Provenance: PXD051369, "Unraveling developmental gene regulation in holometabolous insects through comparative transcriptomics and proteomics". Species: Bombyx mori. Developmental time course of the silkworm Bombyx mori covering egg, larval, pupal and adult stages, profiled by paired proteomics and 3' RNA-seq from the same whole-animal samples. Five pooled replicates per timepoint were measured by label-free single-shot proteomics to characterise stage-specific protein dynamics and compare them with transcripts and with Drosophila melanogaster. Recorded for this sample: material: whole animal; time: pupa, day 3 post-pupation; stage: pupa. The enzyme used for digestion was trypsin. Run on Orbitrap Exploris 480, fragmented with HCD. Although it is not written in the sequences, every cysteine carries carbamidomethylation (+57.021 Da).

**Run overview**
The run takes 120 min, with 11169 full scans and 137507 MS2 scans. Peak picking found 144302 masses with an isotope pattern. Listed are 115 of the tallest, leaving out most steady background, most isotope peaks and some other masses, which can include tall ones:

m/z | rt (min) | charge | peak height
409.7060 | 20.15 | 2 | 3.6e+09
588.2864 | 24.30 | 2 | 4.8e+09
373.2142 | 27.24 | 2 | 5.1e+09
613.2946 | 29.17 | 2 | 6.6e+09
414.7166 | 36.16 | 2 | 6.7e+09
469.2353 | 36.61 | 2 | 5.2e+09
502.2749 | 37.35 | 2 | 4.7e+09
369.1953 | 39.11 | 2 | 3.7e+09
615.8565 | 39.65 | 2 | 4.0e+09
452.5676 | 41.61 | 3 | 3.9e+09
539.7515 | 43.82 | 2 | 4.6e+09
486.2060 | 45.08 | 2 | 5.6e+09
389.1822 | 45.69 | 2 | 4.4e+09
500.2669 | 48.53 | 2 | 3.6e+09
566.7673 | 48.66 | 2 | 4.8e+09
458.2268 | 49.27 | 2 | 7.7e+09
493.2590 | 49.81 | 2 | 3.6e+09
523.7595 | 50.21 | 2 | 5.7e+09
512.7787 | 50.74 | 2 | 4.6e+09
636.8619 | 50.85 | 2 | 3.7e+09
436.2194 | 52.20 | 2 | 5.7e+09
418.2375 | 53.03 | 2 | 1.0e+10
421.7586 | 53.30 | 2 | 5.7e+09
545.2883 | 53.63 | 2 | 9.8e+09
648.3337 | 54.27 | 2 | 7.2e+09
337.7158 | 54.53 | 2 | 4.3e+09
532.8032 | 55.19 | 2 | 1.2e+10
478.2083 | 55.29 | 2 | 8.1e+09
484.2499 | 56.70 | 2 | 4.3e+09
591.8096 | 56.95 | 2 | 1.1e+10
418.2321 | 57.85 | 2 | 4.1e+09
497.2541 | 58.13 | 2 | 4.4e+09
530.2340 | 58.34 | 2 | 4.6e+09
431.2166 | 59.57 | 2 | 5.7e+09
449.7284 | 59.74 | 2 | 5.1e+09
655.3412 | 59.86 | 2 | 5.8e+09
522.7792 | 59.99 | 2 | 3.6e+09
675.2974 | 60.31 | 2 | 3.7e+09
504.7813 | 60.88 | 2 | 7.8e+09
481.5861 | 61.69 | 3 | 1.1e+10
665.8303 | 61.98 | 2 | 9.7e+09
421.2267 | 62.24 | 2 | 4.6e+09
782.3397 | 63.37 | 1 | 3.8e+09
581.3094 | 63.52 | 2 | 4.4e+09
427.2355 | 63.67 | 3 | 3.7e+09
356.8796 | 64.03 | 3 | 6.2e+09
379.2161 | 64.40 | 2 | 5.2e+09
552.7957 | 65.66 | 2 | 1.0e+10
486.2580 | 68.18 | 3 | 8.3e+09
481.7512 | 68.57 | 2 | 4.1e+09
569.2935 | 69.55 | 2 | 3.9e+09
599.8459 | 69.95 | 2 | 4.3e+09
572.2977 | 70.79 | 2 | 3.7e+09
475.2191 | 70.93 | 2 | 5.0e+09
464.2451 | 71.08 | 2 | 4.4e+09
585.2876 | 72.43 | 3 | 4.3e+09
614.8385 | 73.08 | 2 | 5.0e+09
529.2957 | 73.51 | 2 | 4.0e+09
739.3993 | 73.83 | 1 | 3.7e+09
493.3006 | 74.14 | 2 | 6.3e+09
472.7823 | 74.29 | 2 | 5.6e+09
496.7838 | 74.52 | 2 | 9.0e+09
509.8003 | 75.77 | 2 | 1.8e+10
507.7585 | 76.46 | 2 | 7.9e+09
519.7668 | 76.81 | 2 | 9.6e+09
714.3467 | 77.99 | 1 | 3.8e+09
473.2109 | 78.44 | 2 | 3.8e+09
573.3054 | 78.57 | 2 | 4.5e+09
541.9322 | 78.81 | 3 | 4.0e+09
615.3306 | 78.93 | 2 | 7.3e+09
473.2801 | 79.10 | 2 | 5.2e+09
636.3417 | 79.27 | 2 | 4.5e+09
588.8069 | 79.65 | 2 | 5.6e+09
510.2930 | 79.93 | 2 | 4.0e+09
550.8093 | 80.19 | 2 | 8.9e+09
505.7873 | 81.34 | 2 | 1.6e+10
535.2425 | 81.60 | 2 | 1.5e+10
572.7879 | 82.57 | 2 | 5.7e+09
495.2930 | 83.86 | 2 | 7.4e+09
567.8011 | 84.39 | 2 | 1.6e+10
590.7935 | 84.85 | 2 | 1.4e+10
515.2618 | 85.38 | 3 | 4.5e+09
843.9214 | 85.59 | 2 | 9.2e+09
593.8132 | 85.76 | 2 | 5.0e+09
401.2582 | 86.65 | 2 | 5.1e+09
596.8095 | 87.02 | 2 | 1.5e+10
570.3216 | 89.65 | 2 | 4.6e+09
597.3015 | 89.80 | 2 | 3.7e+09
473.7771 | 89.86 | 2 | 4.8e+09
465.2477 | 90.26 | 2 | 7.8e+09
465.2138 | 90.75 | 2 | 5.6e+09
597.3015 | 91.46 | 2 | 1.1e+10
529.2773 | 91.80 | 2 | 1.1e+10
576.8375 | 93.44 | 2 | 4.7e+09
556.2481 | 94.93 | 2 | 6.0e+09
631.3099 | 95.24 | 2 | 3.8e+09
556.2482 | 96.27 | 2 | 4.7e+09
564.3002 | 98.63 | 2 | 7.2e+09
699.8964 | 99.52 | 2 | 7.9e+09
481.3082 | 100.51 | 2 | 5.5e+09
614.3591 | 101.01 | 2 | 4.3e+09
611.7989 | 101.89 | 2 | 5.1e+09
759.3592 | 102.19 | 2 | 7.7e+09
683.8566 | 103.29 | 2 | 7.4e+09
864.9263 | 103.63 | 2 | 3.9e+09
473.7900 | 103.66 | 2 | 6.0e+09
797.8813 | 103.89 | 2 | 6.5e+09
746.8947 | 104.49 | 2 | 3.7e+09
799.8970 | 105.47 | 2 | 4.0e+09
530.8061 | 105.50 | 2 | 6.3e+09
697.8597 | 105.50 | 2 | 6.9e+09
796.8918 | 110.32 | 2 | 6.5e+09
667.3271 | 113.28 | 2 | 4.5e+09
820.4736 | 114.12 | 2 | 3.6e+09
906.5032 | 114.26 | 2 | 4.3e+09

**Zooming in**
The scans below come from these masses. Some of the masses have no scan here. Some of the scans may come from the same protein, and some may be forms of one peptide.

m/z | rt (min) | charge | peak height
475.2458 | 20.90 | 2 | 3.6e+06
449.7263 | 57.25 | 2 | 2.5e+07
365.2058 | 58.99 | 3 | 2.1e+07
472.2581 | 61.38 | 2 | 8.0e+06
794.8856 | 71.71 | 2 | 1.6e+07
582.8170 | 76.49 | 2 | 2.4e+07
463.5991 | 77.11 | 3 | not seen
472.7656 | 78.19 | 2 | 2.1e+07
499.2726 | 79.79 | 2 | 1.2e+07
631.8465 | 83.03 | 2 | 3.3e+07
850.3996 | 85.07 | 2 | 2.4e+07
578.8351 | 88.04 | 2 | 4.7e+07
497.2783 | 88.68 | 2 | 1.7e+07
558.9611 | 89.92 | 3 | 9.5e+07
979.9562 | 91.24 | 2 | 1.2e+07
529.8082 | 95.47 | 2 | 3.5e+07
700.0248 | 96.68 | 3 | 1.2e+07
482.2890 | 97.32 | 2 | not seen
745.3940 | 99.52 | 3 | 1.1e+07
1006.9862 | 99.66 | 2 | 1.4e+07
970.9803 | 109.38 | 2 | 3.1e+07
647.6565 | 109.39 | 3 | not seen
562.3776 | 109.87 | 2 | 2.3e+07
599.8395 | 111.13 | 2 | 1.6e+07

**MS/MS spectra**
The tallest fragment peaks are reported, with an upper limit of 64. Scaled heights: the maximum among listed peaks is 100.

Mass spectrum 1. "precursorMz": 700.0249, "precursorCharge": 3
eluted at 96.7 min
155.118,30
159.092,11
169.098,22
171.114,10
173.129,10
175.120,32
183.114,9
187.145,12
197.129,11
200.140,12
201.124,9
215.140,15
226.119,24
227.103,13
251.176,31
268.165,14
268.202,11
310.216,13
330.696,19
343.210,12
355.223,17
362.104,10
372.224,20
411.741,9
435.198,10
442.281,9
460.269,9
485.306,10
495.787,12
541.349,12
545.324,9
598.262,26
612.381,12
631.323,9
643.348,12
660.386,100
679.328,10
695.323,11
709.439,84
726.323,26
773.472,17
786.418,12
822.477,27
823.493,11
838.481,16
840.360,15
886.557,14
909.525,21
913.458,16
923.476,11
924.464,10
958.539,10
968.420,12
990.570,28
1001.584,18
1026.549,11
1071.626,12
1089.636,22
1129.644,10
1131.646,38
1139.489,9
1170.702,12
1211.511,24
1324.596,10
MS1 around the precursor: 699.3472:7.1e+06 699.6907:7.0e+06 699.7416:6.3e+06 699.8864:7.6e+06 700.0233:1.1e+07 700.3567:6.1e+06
Peptide: RDYYQNQQDLIPQIFR selected as M+1, probability 99%
Source protein: Uncharacterized protein (A0A8R2QWB4)
Assignments:
y1 175.120
y5²⁺ 330.696
b3 435.198
y4-H2O 545.324
b4 598.262
y5-NH3 643.348
y5 660.386
b5 726.323
y6 773.472
b6 840.360
y7 886.557
y14²⁺ 913.458
b7 968.420
y8 1001.584
y9 1129.644
b9 1211.511
b10 1324.596

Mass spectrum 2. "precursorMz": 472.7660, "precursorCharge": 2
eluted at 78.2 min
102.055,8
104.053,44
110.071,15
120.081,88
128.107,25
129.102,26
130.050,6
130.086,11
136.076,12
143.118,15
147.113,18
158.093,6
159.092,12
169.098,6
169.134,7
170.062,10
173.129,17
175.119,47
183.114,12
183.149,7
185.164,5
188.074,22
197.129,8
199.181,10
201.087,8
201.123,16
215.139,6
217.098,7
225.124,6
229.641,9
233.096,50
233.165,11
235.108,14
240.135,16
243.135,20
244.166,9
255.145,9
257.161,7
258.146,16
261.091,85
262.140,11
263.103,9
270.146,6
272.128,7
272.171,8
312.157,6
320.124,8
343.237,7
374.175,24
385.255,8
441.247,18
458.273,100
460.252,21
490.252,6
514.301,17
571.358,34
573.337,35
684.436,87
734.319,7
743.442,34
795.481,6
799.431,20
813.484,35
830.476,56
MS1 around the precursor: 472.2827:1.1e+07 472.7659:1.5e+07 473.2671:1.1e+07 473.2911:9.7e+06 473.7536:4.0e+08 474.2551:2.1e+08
Peptide: MELLPSVR, probability 99%
Source protein: Beta-galactosidase (100302607, A0A8R2R023)
Assignments:
Imm-E 102.055
Imm-M 104.053
y1-NH3 158.093
y1 175.119
int(EL-CO) 215.139
int(EL-H2O) 225.124
y4²⁺ 229.641
a2 233.096
int(EL) 243.135
y2-NH3 257.161
b2 261.091
b3 374.175
y4-NH3 441.247
y4 458.273
y5 571.358
y6 684.436
y7-H2O 795.481
y7 813.484
Looks chimeric with: FDGIEIPR/2 at m/z 473.75, with b2 263.103, y2 272.171, b3 320.124, y3 385.255, y4 514.301, y7 799.431

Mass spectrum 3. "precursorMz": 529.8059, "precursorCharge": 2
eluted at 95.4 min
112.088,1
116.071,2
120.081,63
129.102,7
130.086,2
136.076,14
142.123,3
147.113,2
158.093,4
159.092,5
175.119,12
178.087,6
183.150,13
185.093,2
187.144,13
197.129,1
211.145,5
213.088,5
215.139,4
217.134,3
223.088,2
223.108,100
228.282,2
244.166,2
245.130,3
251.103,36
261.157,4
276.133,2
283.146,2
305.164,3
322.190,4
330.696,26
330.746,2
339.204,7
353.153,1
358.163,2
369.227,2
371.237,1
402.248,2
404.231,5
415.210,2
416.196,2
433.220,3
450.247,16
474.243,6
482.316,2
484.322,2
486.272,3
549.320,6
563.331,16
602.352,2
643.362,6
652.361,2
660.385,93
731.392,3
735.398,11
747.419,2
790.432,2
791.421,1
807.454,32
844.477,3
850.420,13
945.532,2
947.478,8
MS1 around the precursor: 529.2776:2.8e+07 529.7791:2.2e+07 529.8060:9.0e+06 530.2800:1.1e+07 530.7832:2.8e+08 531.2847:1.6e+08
Peptide: LTIEDLINK, probability 90%
Source protein: Beta-galactosidase (100302607, A0A8R2R023)
Assignments:
y1-H2O 129.102
y1-NH3 130.086
y1 147.113
a2 187.144
b2-H2O 197.129
b2 215.139
y4²⁺ 244.166
y2 261.157
y5 602.352
y6 731.392
y7 844.477
y8 945.532
Looks chimeric with: SYFPIQFR/2 at m/z 529.28, with y1 175.119, b2 251.103, y2 322.190, y3 450.247, y4 563.331, y5 660.385, y6 807.454

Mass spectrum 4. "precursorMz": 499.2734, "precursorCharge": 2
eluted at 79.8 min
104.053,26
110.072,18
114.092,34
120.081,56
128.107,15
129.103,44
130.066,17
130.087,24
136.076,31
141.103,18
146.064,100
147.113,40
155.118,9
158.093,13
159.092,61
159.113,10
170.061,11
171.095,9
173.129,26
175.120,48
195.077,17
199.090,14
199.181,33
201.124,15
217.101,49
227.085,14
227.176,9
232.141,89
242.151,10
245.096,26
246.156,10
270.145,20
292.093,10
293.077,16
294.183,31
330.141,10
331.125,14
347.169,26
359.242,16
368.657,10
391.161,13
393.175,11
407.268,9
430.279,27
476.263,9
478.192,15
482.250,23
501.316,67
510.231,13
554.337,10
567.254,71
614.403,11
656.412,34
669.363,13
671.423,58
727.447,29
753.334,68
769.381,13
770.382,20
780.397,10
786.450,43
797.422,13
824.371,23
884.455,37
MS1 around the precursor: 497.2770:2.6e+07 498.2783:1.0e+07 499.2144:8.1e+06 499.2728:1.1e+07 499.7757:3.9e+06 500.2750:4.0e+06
Peptide: LSQDFIFK, probability 99%
Source protein: WD repeat-containing protein 55 homolog (A0A8R1WLE7)
Assignments:
Imm-F 120.081
y1-H2O 129.103
y1-NH3 130.087
y1 147.113
a2 173.129
b2 201.124
y2 294.183
y3 407.268
y4 554.337
y5 669.363
y6-NH3 780.397
y6 797.422
y7 884.455

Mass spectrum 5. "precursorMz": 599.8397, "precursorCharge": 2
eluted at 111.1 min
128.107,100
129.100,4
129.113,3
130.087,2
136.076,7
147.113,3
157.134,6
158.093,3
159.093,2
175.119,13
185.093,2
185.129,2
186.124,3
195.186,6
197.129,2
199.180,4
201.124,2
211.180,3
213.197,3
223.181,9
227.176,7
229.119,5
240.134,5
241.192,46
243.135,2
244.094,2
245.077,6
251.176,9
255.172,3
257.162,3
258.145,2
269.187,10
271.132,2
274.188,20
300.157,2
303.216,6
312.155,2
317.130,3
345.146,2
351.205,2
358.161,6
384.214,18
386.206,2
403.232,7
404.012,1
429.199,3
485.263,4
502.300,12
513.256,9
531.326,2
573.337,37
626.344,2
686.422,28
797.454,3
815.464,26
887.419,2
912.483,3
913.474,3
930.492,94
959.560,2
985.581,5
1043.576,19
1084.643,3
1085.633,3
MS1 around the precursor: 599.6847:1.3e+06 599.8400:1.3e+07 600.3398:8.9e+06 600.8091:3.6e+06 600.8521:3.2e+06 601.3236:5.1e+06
Peptide: (+42.01)-LLDELAVEVR, probability 85%; alternatively none of these, probability 15%
Source protein: Uncharacterized protein (A0A8R2QWB4)
Assignments:
a1 128.107
Imm-R 129.113
int(LA-CO) 157.134
y1-NH3 158.093
y1 175.119
int(LA) 185.129
int(LD-CO) 201.124
int(LD) 229.119
a2 241.192
int(EL) 243.135
int(DE) 245.077
b2-H2O 251.176
y2-NH3 257.162
b2 269.187
y2 274.188
int(AVE) 300.157
int(LDE) 358.161
b3 384.214
y3-NH3 386.206
y3 403.232
int(DELA) 429.199
a4 485.263
y4 502.300
b4 513.256
y5 573.337
b5 626.344
y6 686.422
y7-H2O 797.454
y7 815.464
y8-H2O 912.483
y8-NH3 913.474
y8 930.492
y9 1043.576

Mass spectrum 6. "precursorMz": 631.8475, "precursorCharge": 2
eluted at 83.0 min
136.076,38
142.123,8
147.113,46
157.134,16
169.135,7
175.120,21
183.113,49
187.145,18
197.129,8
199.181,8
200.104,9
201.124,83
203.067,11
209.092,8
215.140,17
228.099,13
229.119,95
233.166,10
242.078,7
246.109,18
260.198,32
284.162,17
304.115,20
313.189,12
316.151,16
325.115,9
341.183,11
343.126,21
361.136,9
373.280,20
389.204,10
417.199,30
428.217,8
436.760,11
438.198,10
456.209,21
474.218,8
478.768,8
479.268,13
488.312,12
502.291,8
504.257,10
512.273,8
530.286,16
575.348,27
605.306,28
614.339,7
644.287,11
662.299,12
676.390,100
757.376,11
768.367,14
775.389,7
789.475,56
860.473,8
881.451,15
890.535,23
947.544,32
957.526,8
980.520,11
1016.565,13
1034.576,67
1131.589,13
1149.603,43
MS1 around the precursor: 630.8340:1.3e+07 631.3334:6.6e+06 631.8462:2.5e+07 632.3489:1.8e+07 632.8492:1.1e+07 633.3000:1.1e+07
Peptide: LDSGTITSDILK, probability 99%
Source protein: Beta-galactosidase (100302607, A0A8R2R023)
Assignments:
y1 147.113
int(TI-CO) 187.145
int(TI-H2O) 197.129
a2 201.124
int(DS) 203.067
int(TI) 215.140
int(SGT-H2O) 228.099
b2 229.119
int(SGT) 246.109
y2 260.198
int(TSD) 304.115
b3 316.151
int(DSGT) 361.136
y3 373.280
int(ITSD) 417.199
y8-H2O²⁺ 436.760
b5-H2O 456.209
b5 474.218
y4 488.312
y5 575.348
y6 676.390
b8-H2O 757.376
b8 775.389
y7 789.475
y9 947.544
y10-H2O 1016.565
y10 1034.576
y11-H2O 1131.589
y11 1149.603

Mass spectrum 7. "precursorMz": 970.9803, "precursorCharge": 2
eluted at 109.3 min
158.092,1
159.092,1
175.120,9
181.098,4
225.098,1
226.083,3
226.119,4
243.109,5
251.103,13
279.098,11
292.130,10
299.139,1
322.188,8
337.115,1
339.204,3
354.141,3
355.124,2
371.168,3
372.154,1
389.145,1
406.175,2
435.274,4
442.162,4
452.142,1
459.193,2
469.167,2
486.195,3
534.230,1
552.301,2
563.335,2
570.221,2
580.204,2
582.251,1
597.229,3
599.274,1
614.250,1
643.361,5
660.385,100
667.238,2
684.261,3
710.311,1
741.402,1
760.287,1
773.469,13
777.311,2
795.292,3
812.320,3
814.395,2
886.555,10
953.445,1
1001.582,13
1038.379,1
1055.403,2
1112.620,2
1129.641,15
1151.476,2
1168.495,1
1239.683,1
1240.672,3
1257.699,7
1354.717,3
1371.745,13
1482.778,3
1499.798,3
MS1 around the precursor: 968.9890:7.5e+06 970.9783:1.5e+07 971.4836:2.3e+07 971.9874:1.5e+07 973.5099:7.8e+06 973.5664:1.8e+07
Peptide: DYYQNQQDLIPQIFR, probability 99%
Source protein: Uncharacterized protein (A0A8R2QWB4)
Assignments:
y1-NH3 158.092
y1 175.120
int(PQ) 226.119
int(QN) 243.109
a2 251.103
b2 279.098
int(YQ) 292.130
y2 322.188
int(IPQ) 339.204
int(QNQ) 371.168
int(QQD) 372.154
int(YQN) 406.175
y3 435.274
b3 442.162
int(NQQD) 486.195
int(YQNQ) 534.230
y4 563.335
b4 570.221
y5-NH3 643.361
y5 660.385
b5-NH3 667.238
b5 684.261
y12-H2O²⁺ 741.402
y6 773.469
b6-NH3 795.292
b6 812.320
y7 886.555
y8 1001.582
b8-NH3 1038.379
b8 1055.403
y9-NH3 1112.620
y9 1129.641
b9-NH3 1151.476
b9 1168.495
y10-H2O 1239.683
y10-NH3 1240.672
y10 1257.699
y11-NH3 1354.717
y11 1371.745
y12-NH3 1482.778
y12 1499.798

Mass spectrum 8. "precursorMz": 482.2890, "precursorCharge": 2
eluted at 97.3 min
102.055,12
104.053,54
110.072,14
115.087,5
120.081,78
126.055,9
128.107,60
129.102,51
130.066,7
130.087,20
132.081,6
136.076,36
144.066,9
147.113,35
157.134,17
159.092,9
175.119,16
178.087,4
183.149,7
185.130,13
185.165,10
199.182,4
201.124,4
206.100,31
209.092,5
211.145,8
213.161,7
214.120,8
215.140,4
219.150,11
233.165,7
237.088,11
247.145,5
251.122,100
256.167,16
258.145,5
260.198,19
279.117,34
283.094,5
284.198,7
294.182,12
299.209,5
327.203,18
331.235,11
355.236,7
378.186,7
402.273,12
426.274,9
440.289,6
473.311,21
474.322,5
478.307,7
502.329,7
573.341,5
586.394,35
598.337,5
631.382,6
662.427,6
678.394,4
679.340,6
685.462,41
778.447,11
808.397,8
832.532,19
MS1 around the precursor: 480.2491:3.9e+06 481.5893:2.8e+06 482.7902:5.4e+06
Peptide: MFVLAAALK, probability 99%
Source protein: Beta-galactosidase (100302607, A0A8R2R023)
Assignments:
Imm-M 104.053
Imm-F 120.081
y1-H2O 129.102
y1-NH3 130.087
y1 147.113
int(LA-CO) 157.134
int(LA) 185.130
int(VL-CO) 185.165
int(VL) 213.161
int(AAA) 214.120
int(FV-CO) 219.150
int(FV) 247.145
a2 251.122
int(LAA) 256.167
y2 260.198
b2 279.117
int(VLA) 284.198
int(LAAA) 327.203
y3 331.235
int(VLAA) 355.236
b3 378.186
y4 402.273
y5 473.311
y6 586.394
y7 685.462
y8 832.532

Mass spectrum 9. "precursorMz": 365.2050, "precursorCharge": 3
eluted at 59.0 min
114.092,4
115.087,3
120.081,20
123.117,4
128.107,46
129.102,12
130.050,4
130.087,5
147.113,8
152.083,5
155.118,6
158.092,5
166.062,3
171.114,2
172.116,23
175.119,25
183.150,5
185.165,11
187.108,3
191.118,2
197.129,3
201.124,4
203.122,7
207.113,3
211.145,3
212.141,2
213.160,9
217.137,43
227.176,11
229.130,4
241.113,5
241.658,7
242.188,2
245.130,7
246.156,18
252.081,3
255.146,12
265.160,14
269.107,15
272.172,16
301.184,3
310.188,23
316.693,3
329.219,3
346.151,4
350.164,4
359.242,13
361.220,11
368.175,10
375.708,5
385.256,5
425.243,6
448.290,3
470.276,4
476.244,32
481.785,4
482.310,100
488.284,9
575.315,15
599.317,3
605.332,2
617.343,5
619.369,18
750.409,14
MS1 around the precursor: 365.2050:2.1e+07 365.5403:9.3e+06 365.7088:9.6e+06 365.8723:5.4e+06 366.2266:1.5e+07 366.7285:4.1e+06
Peptide: MIVMHPLPR, probability 99%
Source protein: Beta-galactosidase (100302607, A0A8R2R023)
Assignments:
y1-NH3 158.092
y1 175.119
int(PL-CO) 183.150
int(IV-CO) 185.165
int(PL) 211.145
int(IV) 213.160
a2 217.137
int(MH-CO) 241.113
y4²⁺ 241.658
b2 245.130
y2-NH3 255.146
int(MH) 269.107
y2 272.172
y5²⁺ 310.188
int(VMH) 368.175
y6²⁺ 375.708
y3 385.256
y7²⁺ 425.243
y8²⁺ 481.785
y4 482.310
y5 619.369
y6 750.409

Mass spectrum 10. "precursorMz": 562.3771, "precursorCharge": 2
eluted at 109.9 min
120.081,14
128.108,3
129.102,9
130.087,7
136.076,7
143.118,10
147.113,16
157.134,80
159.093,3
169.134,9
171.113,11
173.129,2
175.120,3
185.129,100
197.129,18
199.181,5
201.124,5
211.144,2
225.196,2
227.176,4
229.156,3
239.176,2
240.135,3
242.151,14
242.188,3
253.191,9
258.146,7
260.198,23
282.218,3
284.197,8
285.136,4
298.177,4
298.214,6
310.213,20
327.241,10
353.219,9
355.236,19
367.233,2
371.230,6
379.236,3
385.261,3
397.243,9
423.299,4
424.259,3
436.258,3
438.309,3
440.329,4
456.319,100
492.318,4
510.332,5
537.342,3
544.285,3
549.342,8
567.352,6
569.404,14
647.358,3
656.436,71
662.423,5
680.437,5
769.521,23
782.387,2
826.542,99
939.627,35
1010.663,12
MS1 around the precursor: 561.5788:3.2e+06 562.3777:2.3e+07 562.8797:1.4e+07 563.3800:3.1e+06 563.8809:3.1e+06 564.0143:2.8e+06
Peptide: LALGISLPVIK, probability 99%
Source protein: Beta-galactosidase (100302607, A0A8R2R023)
Assignments:
y1-H2O 129.102
y1-NH3 130.087
int(LG-CO) 143.118
y1 147.113
a2 157.134
int(PV-CO) 169.134
int(LG) 171.113
int(IS-CO) 173.129
b2 185.129
int(PV) 197.129
int(IS) 201.124
int(LP) 211.144
int(GIS-H2O) 240.135
int(ALG) 242.151
y2-H2O 242.188
int(GIS) 258.146
y2 260.198
int(LGI) 284.197
int(SLP) 298.177
b3 298.214
int(LPV) 310.213
a4 327.241
b4 355.236
int(LGIS) 371.230
y7²⁺ 385.261
int(SLPV) 397.243
int(LPVI) 423.299
y4-H2O 438.309
y4 456.319
b6-H2O 537.342
y5 569.404
y6 656.436
y7 769.521
y8 826.542
y9 939.627
y10 1010.663

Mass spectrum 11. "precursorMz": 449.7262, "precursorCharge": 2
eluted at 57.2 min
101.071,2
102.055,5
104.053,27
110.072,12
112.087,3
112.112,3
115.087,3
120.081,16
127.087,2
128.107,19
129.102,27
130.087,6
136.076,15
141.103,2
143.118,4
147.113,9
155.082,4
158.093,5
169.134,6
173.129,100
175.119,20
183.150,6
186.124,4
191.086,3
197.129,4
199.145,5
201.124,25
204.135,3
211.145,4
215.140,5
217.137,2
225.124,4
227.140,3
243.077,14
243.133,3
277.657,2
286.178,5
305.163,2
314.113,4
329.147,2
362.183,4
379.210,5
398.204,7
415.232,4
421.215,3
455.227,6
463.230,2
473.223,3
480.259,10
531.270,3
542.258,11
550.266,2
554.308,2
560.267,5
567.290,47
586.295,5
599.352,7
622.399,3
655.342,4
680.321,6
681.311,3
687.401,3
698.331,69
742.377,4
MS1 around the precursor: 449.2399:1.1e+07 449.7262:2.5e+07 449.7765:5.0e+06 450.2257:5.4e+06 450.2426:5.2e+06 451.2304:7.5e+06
Peptide: SLMSTGFR, probability 90%
Source protein: Beta-galactosidase (100302607, A0A8R2R023)
Assignments:
Imm-M 104.053
Imm-R-NH3 112.087
Imm-F 120.081
y1-NH3 158.093
a2 173.129
y1 175.119
b2 201.124
y2-NH3 305.163
y3-NH3 362.183
y3 379.210
y4-NH3 463.230
y4 480.259
y5-NH3 550.266
y5 567.290
y6-H2O 680.321
y6-NH3 681.311
y6 698.331

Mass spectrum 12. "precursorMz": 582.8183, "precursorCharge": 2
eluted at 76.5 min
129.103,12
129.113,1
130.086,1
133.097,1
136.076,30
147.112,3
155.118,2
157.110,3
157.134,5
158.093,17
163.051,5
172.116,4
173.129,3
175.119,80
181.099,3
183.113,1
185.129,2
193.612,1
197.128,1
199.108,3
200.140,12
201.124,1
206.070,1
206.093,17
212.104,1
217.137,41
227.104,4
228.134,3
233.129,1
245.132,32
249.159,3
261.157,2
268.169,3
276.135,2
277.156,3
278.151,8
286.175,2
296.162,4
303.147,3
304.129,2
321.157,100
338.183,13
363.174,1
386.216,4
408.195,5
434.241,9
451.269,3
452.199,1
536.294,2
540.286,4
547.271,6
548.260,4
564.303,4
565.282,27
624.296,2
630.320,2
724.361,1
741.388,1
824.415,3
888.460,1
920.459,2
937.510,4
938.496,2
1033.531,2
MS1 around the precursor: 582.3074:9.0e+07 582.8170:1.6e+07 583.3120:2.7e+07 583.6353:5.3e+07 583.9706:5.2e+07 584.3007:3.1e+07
Peptide: NILTVDTFNK, probability 55%; alternatively none of these, probability 45%
Source protein: Beta-galactosidase (100302607, A0A8R2R023), if the peptide is right
Assignments:
y1-H2O 129.103
y1-NH3 130.086
y1 147.112
a2 200.140
b2 228.134
y2 261.157
y5 624.296
y7 824.415
y8-NH3 920.459
y8 937.510

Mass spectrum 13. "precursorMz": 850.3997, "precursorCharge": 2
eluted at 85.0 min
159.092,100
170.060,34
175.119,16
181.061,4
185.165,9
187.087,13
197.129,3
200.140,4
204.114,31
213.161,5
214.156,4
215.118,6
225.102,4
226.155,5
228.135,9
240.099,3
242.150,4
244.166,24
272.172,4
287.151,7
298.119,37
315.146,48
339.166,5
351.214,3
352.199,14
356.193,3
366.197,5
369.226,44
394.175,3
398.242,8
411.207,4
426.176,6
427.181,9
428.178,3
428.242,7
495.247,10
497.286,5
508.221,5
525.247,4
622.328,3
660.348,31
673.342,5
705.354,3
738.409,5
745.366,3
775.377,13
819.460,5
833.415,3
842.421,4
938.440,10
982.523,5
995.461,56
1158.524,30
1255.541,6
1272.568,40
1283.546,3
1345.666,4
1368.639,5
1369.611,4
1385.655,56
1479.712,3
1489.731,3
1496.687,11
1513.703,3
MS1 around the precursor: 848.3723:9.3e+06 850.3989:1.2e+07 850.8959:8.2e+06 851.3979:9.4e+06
Peptide: WQLNYGYDYQPPR, probability 99%
Source protein: Uncharacterized protein (A0A8R2QWB4)
Assignments:
Imm-W 159.092
y1 175.119
int(LN-CO) 200.140
int(QL-CO) 214.156
int(LN) 228.135
int(QL) 242.150
y2 272.172
a2 287.151
b2-NH3 298.119
b2 315.146
y3-H2O 351.214
y3-NH3 352.199
int(QLN) 356.193
y3 369.226
b3-NH3 411.207
y4 497.286
b4-NH3 525.247
y5 660.348
y6 775.377
y7 938.440
y8 995.461
y9 1158.524
y10-NH3 1255.541
y10 1272.568
y11 1385.655
y12-NH3 1496.687
y12 1513.703

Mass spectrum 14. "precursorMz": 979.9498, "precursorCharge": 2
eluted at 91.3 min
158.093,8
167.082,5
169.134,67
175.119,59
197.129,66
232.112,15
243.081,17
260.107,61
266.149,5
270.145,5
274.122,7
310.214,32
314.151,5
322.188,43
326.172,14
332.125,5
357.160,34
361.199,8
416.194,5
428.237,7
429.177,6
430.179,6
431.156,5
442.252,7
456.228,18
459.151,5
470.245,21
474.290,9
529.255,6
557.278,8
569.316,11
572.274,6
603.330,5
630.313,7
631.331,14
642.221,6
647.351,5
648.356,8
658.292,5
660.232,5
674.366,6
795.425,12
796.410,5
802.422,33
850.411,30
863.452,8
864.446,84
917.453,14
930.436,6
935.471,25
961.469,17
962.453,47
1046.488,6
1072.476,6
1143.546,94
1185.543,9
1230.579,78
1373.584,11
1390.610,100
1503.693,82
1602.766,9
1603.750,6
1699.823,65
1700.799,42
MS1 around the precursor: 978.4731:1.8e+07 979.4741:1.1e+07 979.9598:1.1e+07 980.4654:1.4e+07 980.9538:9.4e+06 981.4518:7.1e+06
Peptide: VCPVLCSPEDQAELWR, probability 90%
Source protein: Beta-galactosidase (100302607, A0A8R2R023)
Assignments:
y1-NH3 158.093
int(PV-CO) 169.134
y1 175.119
int(PV) 197.129
a2 232.112
b2 260.107
int(LC) 274.122
int(PVL) 310.214
b3 357.160
y2 361.199
a4 428.237
b4 456.228
int(CPVL) 470.245
y3 474.290
int(PVLCS) 557.278
b5 569.316
y9²⁺ 572.274
y4 603.330
y5 674.366
y6 802.422
y14²⁺ 850.411
y7 917.453
y15²⁺ 930.436
y8 1046.488
y9 1143.546
y10 1230.579
y11-NH3 1373.584
y11 1390.610
y12 1503.693
y13 1602.766
y14 1699.823

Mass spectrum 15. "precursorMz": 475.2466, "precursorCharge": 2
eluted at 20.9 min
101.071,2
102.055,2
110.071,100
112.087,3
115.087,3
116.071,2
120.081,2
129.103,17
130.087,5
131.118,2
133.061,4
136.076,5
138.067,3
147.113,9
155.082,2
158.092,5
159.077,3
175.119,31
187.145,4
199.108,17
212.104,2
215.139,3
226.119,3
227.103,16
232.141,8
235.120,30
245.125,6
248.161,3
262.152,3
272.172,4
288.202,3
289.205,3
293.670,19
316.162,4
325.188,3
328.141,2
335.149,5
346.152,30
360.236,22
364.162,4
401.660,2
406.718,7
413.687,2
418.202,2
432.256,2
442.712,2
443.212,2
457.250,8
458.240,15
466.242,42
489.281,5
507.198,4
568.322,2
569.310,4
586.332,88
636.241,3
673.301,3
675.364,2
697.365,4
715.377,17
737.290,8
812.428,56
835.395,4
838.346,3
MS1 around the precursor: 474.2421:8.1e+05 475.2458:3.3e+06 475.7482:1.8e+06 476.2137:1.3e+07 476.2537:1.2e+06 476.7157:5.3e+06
Peptide: HPEPGAVSR, probability 99%
Source protein: Beta-galactosidase (100302607, A0A8R2R023)
Assignments:
Imm-E 102.055
Imm-H 110.071
Imm-R-NH3 112.087
int(PG) 155.082
y1-NH3 158.092
y1 175.119
int(PE-CO) 199.108
int(PGA) 226.119
int(PE) 227.103
b2 235.120
y2-NH3 245.125
y2 262.152
y6²⁺ 293.670
int(PGAV) 325.188
b3-H2O 346.152
b3 364.162
y8²⁺ 406.718
y4 432.256
precursor-H2O²⁺ 466.242
y5 489.281
y6-H2O 568.322
y6-NH3 569.310
y6 586.332
y7-H2O 697.365
y7 715.377
y8 812.428

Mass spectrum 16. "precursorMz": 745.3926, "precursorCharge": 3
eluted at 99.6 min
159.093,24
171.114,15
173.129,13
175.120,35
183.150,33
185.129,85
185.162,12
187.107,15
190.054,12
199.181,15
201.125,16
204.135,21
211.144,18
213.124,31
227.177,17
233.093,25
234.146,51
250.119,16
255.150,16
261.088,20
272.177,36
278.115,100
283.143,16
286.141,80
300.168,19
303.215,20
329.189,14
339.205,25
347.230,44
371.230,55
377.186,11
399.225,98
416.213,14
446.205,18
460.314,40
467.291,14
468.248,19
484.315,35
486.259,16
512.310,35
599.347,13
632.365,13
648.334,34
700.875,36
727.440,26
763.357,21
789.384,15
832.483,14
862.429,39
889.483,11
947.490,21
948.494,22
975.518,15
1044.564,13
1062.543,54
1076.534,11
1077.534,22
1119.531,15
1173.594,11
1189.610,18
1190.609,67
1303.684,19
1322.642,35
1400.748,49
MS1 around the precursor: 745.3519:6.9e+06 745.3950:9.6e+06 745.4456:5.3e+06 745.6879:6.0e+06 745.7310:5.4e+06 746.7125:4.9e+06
Peptide: YNVSVLGTPIQSIVDTEDRK, probability 99%
Source protein: Beta-galactosidase (100302607, A0A8R2R023)
Assignments:
a2 250.119
b2-NH3 261.088
b2 278.115
y2 303.215
int(PIQ) 339.205
int(VLGT) 371.230
b3 377.186
b4-H2O 446.205
y5 648.334
y12²⁺ 700.875
y6 763.357
y7 862.429
y8 975.518
b10 1044.564
y9 1062.543
y10-NH3 1173.594
y10 1190.609
y11 1303.684
y12 1400.748

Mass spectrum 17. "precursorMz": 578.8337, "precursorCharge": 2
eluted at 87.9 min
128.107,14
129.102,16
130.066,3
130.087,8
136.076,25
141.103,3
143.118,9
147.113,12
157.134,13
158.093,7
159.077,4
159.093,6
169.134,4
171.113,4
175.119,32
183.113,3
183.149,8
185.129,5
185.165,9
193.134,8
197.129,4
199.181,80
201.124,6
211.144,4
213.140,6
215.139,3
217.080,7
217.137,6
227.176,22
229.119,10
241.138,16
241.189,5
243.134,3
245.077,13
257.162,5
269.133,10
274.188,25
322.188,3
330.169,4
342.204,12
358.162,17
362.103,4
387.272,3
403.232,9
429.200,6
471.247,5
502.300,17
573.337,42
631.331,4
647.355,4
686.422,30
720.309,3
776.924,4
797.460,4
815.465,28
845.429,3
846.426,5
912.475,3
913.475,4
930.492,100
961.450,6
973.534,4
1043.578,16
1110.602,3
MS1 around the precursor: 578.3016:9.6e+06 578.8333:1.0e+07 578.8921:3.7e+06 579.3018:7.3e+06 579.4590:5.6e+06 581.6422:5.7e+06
Compared with scan 5, the neutral mass is about 42.01 Da lighter. Recurring here: scan 5's y2, y3, y4, y5, y6, y7, y8 and y9. Moved by the same mass: scan 5's b2 to 227.176, b3 to 342.204, b4 to 471.247.
Peptide: LLDELAVEVR, probability 99%
Source protein: Uncharacterized protein (A0A8R2QWB4)
Assignments:
int(AV-CO) 143.118
int(LA-CO) 157.134
y1-NH3 158.093
int(AV) 171.113
y1 175.119
int(LA) 185.129
a2 199.181
int(LD-CO) 201.124
int(EL-CO) 215.139
b2 227.176
int(LD) 229.119
int(EL) 243.134
int(DE) 245.077
y2-NH3 257.162
y2 274.188
b3 342.204
int(LDE) 358.162
y3 403.232
int(DELA) 429.200
b4 471.247
y4 502.300
y5 573.337
y6 686.422
y7-H2O 797.460
y7 815.465
y8-H2O 912.475
y8 930.492
y9 1043.578

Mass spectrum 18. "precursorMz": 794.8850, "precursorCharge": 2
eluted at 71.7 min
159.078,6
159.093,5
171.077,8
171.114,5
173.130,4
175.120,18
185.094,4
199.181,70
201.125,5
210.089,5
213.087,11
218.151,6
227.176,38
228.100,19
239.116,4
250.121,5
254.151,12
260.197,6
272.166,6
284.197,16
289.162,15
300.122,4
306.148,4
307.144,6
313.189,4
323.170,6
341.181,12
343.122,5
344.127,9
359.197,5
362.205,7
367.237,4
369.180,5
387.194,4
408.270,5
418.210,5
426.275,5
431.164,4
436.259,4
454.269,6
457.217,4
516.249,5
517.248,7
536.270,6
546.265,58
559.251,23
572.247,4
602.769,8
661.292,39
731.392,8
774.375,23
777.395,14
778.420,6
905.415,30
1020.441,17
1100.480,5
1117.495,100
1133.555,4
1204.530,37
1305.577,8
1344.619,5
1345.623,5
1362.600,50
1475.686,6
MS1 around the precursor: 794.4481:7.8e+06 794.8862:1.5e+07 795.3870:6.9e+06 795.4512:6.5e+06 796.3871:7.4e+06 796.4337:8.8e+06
Peptide: ILGTSPDMIDGAENR, probability 99%
Source protein: Beta-galactosidase (100302607, A0A8R2R023)
Assignments:
int(GT) 159.078
int(LG) 171.114
y1 175.120
int(SP) 185.094
a2 199.181
int(PD) 213.087
b2 227.176
b3 284.197
y2 289.162
int(SPD) 300.122
int(PDM) 344.127
b4-H2O 367.237
y3 418.210
int(SPDM) 431.164
b5-H2O 454.269
y5 546.265
y10²⁺ 559.251
y11²⁺ 602.769
y6 661.292
y7 774.375
y8 905.415
y9 1020.441
y10 1117.495
y11 1204.530
y12 1305.577
y13 1362.600
y14 1475.686

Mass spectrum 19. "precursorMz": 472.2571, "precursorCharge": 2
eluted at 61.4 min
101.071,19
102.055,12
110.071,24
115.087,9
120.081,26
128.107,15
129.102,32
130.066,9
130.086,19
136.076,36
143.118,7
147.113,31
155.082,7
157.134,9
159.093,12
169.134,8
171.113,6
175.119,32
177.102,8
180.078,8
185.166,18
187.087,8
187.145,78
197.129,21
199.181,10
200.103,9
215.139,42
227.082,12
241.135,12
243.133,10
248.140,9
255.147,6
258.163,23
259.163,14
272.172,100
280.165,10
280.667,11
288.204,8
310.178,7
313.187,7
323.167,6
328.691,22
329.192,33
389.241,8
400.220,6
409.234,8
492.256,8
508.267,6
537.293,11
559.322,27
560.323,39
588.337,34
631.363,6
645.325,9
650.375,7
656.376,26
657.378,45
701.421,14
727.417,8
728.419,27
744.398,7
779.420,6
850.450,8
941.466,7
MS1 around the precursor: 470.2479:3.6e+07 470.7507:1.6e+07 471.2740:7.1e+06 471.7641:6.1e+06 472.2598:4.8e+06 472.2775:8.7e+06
Peptide: no confident match

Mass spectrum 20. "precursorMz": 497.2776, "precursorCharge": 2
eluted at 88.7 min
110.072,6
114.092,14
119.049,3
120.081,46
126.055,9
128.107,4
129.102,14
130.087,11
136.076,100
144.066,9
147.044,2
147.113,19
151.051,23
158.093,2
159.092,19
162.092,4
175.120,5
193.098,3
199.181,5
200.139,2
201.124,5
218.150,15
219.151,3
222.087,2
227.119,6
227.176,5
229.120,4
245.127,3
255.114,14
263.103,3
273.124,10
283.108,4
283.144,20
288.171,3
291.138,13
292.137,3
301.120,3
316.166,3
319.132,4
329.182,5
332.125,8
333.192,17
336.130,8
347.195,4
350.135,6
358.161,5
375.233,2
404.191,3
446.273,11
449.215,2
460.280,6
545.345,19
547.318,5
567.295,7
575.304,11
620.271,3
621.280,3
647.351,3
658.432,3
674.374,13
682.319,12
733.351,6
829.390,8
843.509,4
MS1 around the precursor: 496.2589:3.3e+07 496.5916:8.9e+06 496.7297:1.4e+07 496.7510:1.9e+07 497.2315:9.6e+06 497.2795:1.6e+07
Peptide: unassigned

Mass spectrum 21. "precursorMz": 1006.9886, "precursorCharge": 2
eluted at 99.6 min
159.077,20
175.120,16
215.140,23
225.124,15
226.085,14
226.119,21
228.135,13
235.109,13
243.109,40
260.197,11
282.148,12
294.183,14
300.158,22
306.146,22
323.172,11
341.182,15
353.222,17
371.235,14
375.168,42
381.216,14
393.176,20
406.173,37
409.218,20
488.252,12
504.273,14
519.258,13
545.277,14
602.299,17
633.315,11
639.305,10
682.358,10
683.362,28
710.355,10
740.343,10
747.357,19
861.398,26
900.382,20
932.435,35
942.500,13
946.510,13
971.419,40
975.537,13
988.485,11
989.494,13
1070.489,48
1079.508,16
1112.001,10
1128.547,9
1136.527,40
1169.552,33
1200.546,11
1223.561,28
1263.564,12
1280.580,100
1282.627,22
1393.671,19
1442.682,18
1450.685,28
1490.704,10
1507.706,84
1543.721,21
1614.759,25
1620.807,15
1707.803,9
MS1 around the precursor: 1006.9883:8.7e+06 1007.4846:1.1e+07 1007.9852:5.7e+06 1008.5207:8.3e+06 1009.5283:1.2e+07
Peptide: SAFSLGGLGSGFANNEDELK, probability 90%
Source protein: Beta-galactosidase (100302607, A0A8R2R023)
Assignments:
b2 159.077
int(LGG) 228.135
int(FS) 235.109
y2 260.197
b3 306.146
y3-H2O 371.235
b4-H2O 375.168
b4 393.176
b5-H2O 488.252
y4 504.273
b6-H2O 545.277
b7-H2O 602.299
y5 633.315
y6 747.357
y7 861.398
y8 932.435
y9 1079.508
y10 1136.527
y11 1223.561
y12-NH3 1263.564
y12 1280.580
y13 1393.671
y14 1450.685
y15 1507.706
y16 1620.807
y17 1707.803

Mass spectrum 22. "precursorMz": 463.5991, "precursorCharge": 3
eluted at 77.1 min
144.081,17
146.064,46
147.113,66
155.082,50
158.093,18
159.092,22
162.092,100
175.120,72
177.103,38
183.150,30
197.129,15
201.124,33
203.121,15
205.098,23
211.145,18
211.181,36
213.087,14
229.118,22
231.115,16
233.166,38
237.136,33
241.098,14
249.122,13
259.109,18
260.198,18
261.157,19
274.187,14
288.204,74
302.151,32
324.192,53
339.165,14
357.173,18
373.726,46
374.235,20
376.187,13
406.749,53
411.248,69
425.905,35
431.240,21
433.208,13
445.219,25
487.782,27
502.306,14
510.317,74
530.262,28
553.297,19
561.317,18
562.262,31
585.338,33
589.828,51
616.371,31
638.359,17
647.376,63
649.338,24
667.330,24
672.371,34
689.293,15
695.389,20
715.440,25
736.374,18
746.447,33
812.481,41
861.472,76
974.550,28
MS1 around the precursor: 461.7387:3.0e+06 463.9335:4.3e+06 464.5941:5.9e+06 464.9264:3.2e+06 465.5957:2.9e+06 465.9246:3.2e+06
Peptide: LPGFIDVHVHVR, probability 99%
Source protein: Beta-galactosidase (100302607, A0A8R2R023)
Assignments:
y1-NH3 158.093
y1 175.120
a2 183.150
b2 211.145
y2 274.187
int(PGF) 302.151
y5²⁺ 324.192
y6²⁺ 373.726
int(FID) 376.187
y3 411.248
y11³⁺ 425.905
y7²⁺ 431.240
int(GFID) 433.208
y8²⁺ 487.782
y4 510.317
int(PGFID) 530.262
y9²⁺ 561.317
y10²⁺ 589.828
y11²⁺ 638.359
y5 647.376
y6 746.447
y7 861.472
y8 974.550

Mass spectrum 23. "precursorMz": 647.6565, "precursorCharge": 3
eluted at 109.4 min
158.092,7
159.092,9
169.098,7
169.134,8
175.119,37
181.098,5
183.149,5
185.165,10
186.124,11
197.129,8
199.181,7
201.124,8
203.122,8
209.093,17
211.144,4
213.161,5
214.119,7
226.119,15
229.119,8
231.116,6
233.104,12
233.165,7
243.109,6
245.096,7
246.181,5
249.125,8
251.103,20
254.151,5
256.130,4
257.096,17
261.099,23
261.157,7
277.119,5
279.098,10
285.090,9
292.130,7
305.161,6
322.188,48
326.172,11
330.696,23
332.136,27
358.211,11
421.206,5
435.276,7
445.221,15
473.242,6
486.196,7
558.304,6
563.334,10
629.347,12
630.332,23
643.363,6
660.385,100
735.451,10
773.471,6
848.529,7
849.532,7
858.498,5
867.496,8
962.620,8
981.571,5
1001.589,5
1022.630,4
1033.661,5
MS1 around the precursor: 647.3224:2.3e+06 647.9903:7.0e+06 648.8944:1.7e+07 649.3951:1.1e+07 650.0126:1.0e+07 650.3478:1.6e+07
Same neutral mass as scan 7, at another charge and at about the same time. Recurring here: scan 7's b2, y1, y2, y3, y4, y5, y6 and y8.
Peptide: DYYQNQQDLIPQIFR, probability 99%
Source protein: Uncharacterized protein (A0A8R2QWB4)
Assignments:
y1-NH3 158.092
y1 175.119
int(IP-CO) 183.149
int(DL-CO) 201.124
int(IP) 211.144
int(PQ) 226.119
int(DL) 229.119
int(QN) 243.109
a2 251.103
b2 279.098
int(YQ) 292.130
y2-NH3 305.161
y2 322.188
y5²⁺ 330.696
y3 435.276
int(NQQD) 486.196
y4 563.334
y10²⁺ 629.347
y5-NH3 643.363
y5 660.385
y6 773.471
y8 1001.589

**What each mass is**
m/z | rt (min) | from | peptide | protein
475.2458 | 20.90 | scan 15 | HPEPGAVSR | Beta-galactosidase (A0A8R2R023)
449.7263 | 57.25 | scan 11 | SLMSTGFR | Beta-galactosidase (A0A8R2R023)
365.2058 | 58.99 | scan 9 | MIVMHPLPR | Beta-galactosidase (A0A8R2R023)
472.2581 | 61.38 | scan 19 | unlabelled | -
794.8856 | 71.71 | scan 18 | ILGTSPDMIDGAENR | Beta-galactosidase (A0A8R2R023)
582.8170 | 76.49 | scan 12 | NILTVDTFNK (uncertain) | Beta-galactosidase (A0A8R2R023), if the peptide is right
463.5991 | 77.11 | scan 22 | LPGFIDVHVHVR | Beta-galactosidase (A0A8R2R023)
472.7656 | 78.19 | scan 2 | MELLPSVR | Beta-galactosidase (A0A8R2R023)
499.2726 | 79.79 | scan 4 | LSQDFIFK | WD repeat-containing protein 55 homolog (A0A8R1WLE7)
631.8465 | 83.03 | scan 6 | LDSGTITSDILK | Beta-galactosidase (A0A8R2R023)
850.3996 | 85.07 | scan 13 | WQLNYGYDYQPPR | Uncharacterized protein (A0A8R2QWB4)
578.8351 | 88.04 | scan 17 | LLDELAVEVR | Uncharacterized protein (A0A8R2QWB4)
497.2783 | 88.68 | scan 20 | unlabelled | -
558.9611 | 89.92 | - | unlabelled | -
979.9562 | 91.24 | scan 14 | VCPVLCSPEDQAELWR | Beta-galactosidase (A0A8R2R023)
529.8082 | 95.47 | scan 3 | LTIEDLINK | Beta-galactosidase (A0A8R2R023)
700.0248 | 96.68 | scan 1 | RDYYQNQQDLIPQIFR selected as M+1 | Uncharacterized protein (A0A8R2QWB4)
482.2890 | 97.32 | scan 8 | MFVLAAALK | Beta-galactosidase (A0A8R2R023)
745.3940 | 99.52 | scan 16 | YNVSVLGTPIQSIVDTEDRK | Beta-galactosidase (A0A8R2R023)
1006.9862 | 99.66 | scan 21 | SAFSLGGLGSGFANNEDELK | Beta-galactosidase (A0A8R2R023)
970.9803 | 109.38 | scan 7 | DYYQNQQDLIPQIFR | Uncharacterized protein (A0A8R2QWB4)
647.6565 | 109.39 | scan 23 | DYYQNQQDLIPQIFR | Uncharacterized protein (A0A8R2QWB4)
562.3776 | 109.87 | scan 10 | LALGISLPVIK | Beta-galactosidase (A0A8R2R023)
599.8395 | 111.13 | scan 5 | (+42.01)-LLDELAVEVR | Uncharacterized protein (A0A8R2QWB4)

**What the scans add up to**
- Scans 1, 5, 7, 13, 17 and 23: 4 peptides of Uncharacterized protein (A0A8R2QWB4). These scans cover residues 57-69 and 75-100 of its 274 residues.
- Scans 2, 3, 6, 8, 9, 10, 11, 14, 15, 16, 18, 21 and 22: 13 peptides of Beta-galactosidase (100302607, A0A8R2R023). These scans cover residues 1211-1230, 1270-1289, 1423-1433, 1525-1533, 1568-1579, 1749-1763, 2017-2024, 2041-2048, 2182-2193, 2378-2393, 2441-2449, 2739-2747 and 2893-2901 of its 2942 residues. Scan 12 may belong here too.